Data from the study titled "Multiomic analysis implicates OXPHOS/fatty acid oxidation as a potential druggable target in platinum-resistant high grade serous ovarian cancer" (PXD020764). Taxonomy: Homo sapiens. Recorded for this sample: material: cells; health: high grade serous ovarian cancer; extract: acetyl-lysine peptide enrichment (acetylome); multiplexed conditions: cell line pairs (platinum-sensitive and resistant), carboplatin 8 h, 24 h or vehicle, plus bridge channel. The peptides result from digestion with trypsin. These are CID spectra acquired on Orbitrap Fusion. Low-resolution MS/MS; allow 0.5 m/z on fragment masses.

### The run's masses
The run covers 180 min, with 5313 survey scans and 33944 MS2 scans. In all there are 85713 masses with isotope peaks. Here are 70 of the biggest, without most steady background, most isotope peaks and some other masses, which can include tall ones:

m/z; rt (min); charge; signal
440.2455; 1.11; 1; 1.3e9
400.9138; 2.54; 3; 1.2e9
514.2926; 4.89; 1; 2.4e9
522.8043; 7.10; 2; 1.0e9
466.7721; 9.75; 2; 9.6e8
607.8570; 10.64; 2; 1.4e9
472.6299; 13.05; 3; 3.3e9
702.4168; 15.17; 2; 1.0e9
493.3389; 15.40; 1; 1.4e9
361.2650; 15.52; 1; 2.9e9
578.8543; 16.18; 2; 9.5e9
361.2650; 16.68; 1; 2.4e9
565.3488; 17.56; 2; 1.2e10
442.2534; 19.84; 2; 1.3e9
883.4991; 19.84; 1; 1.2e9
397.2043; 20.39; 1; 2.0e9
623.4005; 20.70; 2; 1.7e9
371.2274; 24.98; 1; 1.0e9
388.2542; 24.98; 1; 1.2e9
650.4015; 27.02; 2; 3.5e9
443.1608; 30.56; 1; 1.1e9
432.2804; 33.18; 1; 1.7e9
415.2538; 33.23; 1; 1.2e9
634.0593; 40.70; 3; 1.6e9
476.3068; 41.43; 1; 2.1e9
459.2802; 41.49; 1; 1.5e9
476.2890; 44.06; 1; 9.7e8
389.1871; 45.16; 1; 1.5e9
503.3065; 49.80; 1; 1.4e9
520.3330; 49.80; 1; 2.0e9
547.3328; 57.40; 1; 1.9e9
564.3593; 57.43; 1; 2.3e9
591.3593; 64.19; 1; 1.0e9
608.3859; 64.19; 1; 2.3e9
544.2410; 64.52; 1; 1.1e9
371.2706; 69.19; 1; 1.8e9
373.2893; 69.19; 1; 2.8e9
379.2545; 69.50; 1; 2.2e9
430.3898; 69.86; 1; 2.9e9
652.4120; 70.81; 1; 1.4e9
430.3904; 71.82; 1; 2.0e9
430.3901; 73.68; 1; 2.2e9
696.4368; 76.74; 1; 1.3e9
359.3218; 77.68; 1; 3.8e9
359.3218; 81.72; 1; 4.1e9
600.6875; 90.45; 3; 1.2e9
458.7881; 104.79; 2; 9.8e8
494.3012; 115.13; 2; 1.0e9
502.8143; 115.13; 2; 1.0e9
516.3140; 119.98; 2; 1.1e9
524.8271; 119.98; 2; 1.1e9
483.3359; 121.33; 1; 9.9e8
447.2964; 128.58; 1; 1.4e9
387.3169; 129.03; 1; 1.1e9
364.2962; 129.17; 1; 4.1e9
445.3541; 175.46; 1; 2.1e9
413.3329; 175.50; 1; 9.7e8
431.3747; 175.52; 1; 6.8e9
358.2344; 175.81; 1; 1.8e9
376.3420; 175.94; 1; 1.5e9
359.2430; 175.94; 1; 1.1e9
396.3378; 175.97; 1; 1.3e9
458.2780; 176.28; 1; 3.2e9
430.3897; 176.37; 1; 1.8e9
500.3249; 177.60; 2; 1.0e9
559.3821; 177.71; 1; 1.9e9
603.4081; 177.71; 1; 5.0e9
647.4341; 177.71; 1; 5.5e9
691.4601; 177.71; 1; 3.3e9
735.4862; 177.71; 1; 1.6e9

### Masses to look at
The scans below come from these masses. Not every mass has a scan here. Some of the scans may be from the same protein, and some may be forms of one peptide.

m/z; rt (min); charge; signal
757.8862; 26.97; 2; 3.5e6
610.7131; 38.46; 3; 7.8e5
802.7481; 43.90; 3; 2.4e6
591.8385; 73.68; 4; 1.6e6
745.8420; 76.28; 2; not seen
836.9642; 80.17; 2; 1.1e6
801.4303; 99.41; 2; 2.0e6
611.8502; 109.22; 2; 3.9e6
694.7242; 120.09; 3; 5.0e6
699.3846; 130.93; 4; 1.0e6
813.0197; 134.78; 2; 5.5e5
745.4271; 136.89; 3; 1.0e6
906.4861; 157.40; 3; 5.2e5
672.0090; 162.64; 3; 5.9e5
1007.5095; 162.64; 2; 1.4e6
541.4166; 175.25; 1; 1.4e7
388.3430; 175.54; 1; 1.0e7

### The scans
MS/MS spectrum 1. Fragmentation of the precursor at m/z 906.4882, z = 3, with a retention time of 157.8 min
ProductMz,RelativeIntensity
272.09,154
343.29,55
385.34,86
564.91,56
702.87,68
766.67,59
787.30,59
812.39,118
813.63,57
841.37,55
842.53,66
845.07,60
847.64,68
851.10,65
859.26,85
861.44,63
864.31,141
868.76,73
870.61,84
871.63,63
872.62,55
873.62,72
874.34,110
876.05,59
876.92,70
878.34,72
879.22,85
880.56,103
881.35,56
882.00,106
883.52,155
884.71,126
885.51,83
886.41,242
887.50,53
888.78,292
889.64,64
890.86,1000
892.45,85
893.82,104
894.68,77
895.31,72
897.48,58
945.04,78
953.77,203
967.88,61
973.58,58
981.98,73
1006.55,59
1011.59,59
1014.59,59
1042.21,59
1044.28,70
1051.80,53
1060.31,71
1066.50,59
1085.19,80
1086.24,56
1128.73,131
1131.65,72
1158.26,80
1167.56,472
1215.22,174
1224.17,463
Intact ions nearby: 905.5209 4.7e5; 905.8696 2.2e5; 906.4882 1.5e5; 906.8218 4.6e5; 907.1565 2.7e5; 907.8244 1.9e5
Peptide: (+229.16)-IPISIEFVFESGSAQAGGNQALPR, probable
Protein: Mannosyl-oligosaccharide glucosidase (MOGS, Q13724)
Assigned peaks: 272.09 y2; 385.34 y3; 812.39 y8; 883.52 y9; 1011.59 y10; 343.29 b1; 1128.73 b8; 953.77 b16 2+; 1131.65 b20 2+; 1167.56 b21 2+; 1158.26 b21-H2O 2+

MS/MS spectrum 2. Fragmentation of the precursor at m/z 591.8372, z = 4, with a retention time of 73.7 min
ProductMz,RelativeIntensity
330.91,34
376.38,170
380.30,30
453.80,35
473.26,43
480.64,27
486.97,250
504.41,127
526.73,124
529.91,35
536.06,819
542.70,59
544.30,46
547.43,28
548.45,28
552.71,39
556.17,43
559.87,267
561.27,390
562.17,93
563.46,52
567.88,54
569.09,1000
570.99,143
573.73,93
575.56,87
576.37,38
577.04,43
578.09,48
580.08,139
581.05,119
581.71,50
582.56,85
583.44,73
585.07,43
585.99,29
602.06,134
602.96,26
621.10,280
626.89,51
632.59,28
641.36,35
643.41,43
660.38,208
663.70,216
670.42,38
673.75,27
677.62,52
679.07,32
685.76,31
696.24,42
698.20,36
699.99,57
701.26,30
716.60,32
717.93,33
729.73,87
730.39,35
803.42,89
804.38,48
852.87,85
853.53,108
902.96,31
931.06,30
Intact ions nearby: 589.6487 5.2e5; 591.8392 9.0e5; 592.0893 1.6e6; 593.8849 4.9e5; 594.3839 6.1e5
Peptide: (+229.16)-RAQLAHYNFQFVVGQK(+229.16), probable
Protein: Threonine--tRNA ligase, mitochondrial (TARS2, Q9BW92)
Assigned peaks: 376.38 y1; 504.41 y2; 561.27 y3; 660.38 y4; 803.42 b11 2+; 852.87 b12 2+; 569.09 b12 3+; 621.10 b14 3+; 729.73 y10 2+ or b10 2+; 562.17 y3 13C

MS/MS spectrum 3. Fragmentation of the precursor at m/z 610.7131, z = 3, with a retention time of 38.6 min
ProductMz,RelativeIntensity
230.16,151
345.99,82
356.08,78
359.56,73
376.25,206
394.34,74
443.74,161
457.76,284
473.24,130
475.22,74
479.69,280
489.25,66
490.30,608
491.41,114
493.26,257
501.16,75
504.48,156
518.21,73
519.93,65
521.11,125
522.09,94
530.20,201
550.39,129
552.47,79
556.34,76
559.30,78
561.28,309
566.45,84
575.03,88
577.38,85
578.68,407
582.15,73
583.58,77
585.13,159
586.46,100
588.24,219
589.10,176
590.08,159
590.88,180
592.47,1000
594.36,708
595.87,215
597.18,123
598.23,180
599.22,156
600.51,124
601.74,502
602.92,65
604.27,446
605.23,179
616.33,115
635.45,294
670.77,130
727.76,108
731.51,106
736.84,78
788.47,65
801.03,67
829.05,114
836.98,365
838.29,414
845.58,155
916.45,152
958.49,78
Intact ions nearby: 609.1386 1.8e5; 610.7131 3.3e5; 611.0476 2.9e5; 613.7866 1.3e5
Peptide: (+229.16)-K(+229.16)MPVAGGK(+42.01)ANK(+229.16), secure
Protein: Poly [ADP-ribose] polymerase 2 (PARP2, Q9UGN5)
Assigned peaks: 376.25 y1; 490.30 y2; 561.28 y3; 731.51 y4; 788.47 y5; 845.58 y6; 916.45 y7; 457.76 b4 2+; 493.26 b5 2+; 550.39 b7 2+; 635.45 b8 2+; 670.77 b9 2+; 473.24 y2-NH3; 559.30 a1; 491.41 y2 13C

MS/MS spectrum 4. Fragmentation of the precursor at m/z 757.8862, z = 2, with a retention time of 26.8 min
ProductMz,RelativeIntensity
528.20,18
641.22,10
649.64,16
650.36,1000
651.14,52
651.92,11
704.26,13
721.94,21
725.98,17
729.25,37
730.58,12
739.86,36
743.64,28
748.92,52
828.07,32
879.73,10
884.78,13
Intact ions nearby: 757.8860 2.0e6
Peptide: not identified

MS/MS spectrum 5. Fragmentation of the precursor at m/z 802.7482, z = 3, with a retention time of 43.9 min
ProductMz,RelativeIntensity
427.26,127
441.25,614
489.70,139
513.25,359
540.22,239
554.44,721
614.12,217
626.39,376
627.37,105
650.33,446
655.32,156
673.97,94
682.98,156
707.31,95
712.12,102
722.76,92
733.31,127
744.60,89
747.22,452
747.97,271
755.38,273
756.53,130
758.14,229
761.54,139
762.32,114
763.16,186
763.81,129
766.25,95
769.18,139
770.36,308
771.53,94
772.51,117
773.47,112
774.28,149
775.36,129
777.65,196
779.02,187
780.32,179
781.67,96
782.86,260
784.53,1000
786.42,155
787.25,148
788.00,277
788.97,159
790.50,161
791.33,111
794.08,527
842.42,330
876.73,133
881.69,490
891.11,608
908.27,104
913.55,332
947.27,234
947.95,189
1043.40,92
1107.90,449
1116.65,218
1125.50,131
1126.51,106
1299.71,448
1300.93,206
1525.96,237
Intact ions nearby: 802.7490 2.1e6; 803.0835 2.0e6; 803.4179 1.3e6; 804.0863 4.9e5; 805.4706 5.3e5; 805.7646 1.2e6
Peptide: (+229.16)-RTPAPEPEPC(+57.02)EASELPAK(+42.01)R, secure
Protein: Cip1-interacting zinc finger protein (CIZ1, Q9ULV3)
Assigned peaks: 513.25 y4; 626.39 y5; 755.38 y6; 842.42 y7; 913.55 y8; 1299.71 y11; 650.33 y11 2+; 1525.96 y13; 763.81 y13 2+; 876.73 y15 2+; 655.32 b4; 881.69 b6; 441.25 b6 2+; 554.44 b8 2+; 682.98 b10 2+; 747.22 b11 2+; 782.86 b12 2+; 891.11 b14 2+; 947.95 b15 2+; 1116.65 b18 2+; 673.97 b10-H2O 2+; 627.37 y5 13C; 756.53 y6 13C

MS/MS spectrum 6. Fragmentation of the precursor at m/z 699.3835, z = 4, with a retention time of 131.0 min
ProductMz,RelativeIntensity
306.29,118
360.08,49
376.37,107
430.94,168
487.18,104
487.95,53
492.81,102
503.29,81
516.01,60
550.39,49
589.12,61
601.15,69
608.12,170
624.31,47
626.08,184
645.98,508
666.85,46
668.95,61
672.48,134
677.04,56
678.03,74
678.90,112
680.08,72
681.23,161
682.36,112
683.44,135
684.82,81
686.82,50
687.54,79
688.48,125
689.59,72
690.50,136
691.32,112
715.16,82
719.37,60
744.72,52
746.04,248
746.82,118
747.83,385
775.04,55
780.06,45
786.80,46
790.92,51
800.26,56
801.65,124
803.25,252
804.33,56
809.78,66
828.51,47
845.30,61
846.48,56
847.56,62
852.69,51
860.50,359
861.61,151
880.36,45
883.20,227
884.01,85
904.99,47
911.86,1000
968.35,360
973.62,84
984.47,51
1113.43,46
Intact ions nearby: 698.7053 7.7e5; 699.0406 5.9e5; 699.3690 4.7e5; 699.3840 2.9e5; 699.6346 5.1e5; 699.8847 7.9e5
Peptide: (+229.16)-C(+57.02)LPFIIGC(+57.02)NPTILHVHELYIR, uncertain
Protein: Branched-chain alpha-ketoacid dehydrogenase kinase (BCKDK, O14874), if the peptide is right
Assigned peaks: 746.04 y12 2+; 803.25 y13 2+; 883.20 y14 2+; 911.86 y15 2+; 608.12 y15 3+; 968.35 y16 2+; 645.98 y16 3+; 683.44 y17 3+; 503.29 b2; 860.50 b5; 430.94 b5 2+; 973.62 b6; 688.48 y11-H2O 2+; 861.61 b5 13C

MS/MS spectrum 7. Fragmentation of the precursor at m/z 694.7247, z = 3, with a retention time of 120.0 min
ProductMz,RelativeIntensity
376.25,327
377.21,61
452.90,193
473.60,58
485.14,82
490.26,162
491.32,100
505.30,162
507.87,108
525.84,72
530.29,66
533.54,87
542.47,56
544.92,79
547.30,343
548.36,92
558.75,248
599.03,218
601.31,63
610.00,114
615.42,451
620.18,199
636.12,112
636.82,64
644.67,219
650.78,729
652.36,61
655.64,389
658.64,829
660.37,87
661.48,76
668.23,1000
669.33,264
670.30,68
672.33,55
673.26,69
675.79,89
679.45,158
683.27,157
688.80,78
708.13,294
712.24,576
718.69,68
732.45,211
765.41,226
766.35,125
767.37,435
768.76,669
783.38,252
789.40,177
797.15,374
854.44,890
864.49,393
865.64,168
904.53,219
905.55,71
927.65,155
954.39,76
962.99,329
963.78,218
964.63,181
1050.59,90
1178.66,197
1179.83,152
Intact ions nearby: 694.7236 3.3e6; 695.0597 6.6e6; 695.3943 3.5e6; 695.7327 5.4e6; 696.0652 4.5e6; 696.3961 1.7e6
Peptide: (+229.16)-FFAGIVWQHVYEK(+229.16), secure
Protein: RAC-alpha serine/threonine-protein kinase (AKT1, P31749)
Assigned peaks: 376.25 y1; 505.30 y2; 668.23 y3; 767.37 y4; 904.53 y5; 452.90 y5 2+; 610.00 y7 2+; 377.21 b1; 652.36 b4; 765.41 b5; 864.49 b6; 1050.59 b7; 525.84 b7 2+; 1178.66 b8; 658.64 b9 2+; 708.13 b10 2+; 789.40 b11 2+; 854.44 b12 2+; 507.87 y6-H2O 2+; 688.80 prec-H2O 3+; 669.33 y3 13C; 766.35 b5 13C; 865.64 b6 13C; 905.55 y5 13C; 1179.83 b8 13C

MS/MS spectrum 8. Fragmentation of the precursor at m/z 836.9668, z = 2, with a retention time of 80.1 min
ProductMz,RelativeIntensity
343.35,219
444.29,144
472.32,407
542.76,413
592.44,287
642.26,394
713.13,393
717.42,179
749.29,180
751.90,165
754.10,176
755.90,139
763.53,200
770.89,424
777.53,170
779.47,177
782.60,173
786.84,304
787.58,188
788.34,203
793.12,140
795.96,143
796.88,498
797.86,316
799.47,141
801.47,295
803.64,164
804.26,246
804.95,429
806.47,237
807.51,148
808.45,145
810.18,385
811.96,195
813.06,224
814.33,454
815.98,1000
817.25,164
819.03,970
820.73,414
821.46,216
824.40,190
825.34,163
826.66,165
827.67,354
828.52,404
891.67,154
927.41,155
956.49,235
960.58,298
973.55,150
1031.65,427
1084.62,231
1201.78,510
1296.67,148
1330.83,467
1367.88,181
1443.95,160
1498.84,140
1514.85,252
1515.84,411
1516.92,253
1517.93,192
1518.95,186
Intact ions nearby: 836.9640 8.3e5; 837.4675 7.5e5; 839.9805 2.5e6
Peptide: (+229.16)-LEK(+42.01)AENQVLAMR, secure
Protein: B-cell receptor-associated protein 31 (BCAP31, P51572)
Assigned peaks: 717.42 y6; 960.58 y8; 1031.65 y9; 1201.78 y10; 1330.83 y11; 343.35 b1; 472.32 b2; 642.26 b3; 956.49 b6; 1084.62 b7; 1296.67 b9; 1367.88 b10; 1498.84 b11; 824.40 b5-H2O; 444.29 a2; 592.44 b8 2+ or y10-H2O 2+; 827.67 prec-H2O 2+

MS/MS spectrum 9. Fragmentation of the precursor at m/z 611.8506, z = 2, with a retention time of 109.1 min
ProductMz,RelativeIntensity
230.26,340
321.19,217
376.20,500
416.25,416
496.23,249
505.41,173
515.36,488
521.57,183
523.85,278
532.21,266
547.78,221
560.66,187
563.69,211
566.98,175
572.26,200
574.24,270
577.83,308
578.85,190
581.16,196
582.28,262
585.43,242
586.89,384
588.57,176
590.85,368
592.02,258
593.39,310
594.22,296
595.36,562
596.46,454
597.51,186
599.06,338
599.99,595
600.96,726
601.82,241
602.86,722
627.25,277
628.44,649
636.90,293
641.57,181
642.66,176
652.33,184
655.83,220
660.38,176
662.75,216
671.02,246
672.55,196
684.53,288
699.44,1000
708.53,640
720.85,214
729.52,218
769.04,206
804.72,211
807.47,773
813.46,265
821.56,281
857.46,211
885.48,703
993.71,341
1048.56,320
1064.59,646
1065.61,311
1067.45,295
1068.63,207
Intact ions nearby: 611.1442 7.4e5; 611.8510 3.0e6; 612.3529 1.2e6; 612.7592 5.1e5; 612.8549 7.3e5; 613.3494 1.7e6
Peptide: (+229.16)-WVLAWYR, secure
Protein: Mannosyl-oligosaccharide glucosidase (MOGS, Q13724)
Assigned peaks: 595.36 y4; 708.53 y5; 807.47 y6; 416.25 b1; 515.36 b2; 628.44 b3; 699.44 b4; 885.48 b5; 1048.56 b6; 321.19 y2-NH3; 602.86 prec-H2O 2+

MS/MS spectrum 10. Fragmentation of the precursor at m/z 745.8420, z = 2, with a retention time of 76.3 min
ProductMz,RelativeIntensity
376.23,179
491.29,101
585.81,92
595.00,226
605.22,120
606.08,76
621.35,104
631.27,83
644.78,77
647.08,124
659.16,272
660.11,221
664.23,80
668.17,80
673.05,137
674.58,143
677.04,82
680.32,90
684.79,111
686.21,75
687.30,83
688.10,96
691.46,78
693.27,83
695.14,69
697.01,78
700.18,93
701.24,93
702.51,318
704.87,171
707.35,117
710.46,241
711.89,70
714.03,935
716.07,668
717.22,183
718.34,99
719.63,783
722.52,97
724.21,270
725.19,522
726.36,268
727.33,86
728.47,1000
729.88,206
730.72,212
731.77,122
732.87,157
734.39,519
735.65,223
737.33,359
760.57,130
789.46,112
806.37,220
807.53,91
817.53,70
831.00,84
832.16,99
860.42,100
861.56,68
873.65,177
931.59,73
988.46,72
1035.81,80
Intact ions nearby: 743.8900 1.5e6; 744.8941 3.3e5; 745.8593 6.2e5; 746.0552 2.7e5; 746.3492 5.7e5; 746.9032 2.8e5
Peptide: no peptide assigned

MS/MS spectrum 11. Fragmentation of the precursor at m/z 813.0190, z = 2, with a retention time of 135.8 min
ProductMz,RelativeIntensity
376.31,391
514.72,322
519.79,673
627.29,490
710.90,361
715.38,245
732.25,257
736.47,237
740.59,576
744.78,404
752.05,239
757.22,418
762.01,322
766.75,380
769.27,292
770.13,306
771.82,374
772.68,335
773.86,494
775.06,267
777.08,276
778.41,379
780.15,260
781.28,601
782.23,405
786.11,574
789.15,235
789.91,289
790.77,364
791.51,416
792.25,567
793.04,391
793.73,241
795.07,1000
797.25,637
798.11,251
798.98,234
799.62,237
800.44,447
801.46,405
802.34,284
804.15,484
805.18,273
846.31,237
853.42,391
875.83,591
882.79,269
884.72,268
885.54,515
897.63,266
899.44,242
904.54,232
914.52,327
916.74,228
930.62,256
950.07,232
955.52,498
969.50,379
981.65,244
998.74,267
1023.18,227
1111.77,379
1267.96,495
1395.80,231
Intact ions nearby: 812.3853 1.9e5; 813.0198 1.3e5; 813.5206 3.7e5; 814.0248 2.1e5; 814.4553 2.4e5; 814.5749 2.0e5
Peptide: (+229.16)-QGVLLLNAVLTVR, probable
Protein: Uracil-DNA glycosylase (UNG, P13051)
Assigned peaks: 885.54 y8; 998.74 y9; 1111.77 y10; 1267.96 y12; 627.29 b4; 740.59 b5; 853.42 b6; 981.65 y9-NH3; 804.15 prec-H2O 2+

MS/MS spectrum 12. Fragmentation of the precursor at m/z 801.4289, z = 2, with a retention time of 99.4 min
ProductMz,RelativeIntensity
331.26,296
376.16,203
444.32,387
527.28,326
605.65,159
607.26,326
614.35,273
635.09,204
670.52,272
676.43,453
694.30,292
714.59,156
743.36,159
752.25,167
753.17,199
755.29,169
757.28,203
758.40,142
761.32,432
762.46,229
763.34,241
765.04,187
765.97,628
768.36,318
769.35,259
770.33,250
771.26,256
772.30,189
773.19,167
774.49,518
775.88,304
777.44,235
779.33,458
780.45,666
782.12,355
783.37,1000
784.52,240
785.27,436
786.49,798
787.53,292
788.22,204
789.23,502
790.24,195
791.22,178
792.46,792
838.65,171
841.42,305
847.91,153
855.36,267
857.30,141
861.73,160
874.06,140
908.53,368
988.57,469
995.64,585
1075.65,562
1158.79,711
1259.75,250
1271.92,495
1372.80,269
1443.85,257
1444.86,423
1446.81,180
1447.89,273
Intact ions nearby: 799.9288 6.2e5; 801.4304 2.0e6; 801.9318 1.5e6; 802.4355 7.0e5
Peptide: (+229.16)-TLYSFFSPSPAR, secure
Protein: Uracil-DNA glycosylase (UNG, P13051)
Assigned peaks: 527.28 y5; 614.35 y6; 761.32 y7; 908.53 y8; 995.64 y9; 1158.79 y10; 1271.92 y11; 331.26 b1; 444.32 b2; 607.26 b3; 694.30 b4; 841.42 b5; 988.57 b6; 1075.65 b7; 1259.75 b9; 743.36 y7-H2O; 676.43 b4-H2O; 792.46 prec-H2O 2+; 762.46 y7 13C

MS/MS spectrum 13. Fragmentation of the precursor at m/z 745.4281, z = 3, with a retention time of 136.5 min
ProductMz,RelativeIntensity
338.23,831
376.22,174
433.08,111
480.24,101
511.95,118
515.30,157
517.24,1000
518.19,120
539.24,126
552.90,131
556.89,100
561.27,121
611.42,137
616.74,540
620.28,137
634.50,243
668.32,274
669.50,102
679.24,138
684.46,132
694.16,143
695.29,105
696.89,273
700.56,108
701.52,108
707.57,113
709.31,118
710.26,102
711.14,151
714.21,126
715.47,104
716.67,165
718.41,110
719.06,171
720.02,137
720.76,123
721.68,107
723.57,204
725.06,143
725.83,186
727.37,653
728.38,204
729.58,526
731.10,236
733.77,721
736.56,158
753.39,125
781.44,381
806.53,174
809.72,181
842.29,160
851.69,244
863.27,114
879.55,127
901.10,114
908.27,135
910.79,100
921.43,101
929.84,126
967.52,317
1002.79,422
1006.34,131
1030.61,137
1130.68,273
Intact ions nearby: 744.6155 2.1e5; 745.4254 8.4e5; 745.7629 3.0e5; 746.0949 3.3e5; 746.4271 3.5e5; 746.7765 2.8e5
Peptide: (+229.16)-ELPVLWHQC(+57.02)LLTLVQR, secure
Protein: Bystin (BYSL, Q13895)
Assigned peaks: 515.30 y4; 729.58 y6; 1002.79 y8; 1130.68 y9; 634.50 y10 2+; 727.37 y11 2+; 668.32 b4; 781.44 b5; 967.52 b6; 552.90 b7 2+; 616.74 b8 2+; 696.89 b9 2+; 753.39 b10 2+; 1030.61 b15 2+; 669.50 b4 13C

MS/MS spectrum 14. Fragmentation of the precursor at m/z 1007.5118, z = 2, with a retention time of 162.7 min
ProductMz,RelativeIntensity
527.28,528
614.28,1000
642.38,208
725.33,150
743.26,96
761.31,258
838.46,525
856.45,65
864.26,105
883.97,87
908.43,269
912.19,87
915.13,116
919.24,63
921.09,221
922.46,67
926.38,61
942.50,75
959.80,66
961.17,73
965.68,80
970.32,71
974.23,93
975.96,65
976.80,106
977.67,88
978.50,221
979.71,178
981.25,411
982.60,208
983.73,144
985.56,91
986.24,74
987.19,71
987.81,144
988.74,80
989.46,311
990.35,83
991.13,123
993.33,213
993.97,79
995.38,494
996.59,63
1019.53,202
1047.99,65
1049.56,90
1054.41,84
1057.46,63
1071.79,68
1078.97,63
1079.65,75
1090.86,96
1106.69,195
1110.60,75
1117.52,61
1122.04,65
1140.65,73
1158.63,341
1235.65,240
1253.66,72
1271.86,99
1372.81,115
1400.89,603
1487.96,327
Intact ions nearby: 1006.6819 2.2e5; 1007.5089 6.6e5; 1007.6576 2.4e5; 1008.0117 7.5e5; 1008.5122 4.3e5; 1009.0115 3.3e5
Against scan 12, this peptide measures about 412.17 Da heavier. Recurring here: scan 12's y5, y6, y7, y8, y9, y10 and y11. Shifted by that mass: scan 12's b1 to 743.26 (b6 here), b2 to 856.45 (b7 here), b3 to 1019.53 (b8 here), b4 to 1106.69 (b9 here), b6 to 1400.89 (b11 here).
Peptide: (+42.01)-MIGQK(+42.01)TLYSFFSPSPAR, secure
Protein: Uracil-DNA glycosylase (UNG, P13051)
Assigned peaks: 527.28 y5; 614.28 y6; 761.31 y7; 908.43 y8; 995.38 y9; 1158.63 y10; 1271.86 y11; 1372.81 y12; 921.09 y16 2+; 642.38 b5; 743.26 b6; 856.45 b7; 1019.53 b8; 1106.69 b9; 1400.89 b11; 1487.96 b12; 978.50 y9-NH3; 1140.65 y10-H2O; 725.33 b6-H2O; 838.46 b7-H2O; 1235.65 b10-H2O

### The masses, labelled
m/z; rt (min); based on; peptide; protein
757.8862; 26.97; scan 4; no label; -
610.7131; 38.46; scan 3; (+229.16)-K(+229.16)MPVAGGK(+42.01)ANK(+229.16); PARP2
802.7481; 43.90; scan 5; (+229.16)-RTPAPEPEPC(+57.02)EASELPAK(+42.01)R; CIZ1
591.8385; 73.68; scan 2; (+229.16)-RAQLAHYNFQFVVGQK(+229.16); TARS2
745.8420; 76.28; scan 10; no label; -
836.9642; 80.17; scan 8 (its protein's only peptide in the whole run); (+229.16)-LEK(+42.01)AENQVLAMR; BCAP31 (rests on one peptide)
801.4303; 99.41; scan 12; (+229.16)-TLYSFFSPSPAR; UNG
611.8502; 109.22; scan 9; (+229.16)-WVLAWYR; MOGS
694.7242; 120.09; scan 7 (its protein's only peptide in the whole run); (+229.16)-FFAGIVWQHVYEK(+229.16); AKT1 (rests on one peptide)
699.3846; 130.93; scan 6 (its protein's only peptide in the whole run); (+229.16)-C(+57.02)LPFIIGC(+57.02)NPTILHVHELYIR (only a guess); BCKDK, if the peptide is right (rests on one peptide)
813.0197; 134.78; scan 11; (+229.16)-QGVLLLNAVLTVR; UNG
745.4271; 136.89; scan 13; (+229.16)-ELPVLWHQC(+57.02)LLTLVQR; BYSL
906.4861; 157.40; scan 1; (+229.16)-IPISIEFVFESGSAQAGGNQALPR; MOGS
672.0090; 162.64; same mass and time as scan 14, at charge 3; (+42.01)-MIGQK(+42.01)TLYSFFSPSPAR; UNG
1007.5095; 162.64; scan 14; (+42.01)-MIGQK(+42.01)TLYSFFSPSPAR; UNG
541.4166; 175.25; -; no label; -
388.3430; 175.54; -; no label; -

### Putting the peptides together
- Scans 1 and 9: 2 peptides of Mannosyl-oligosaccharide glucosidase (MOGS, Q13724). These scans cover residues 61-67 and 328-351 of its 837 residues.
- Scans 11, 12 and 14: 3 peptides of Uracil-DNA glycosylase (UNG, P13051). These scans cover residues 1-17 and 207-219 of its 313 residues.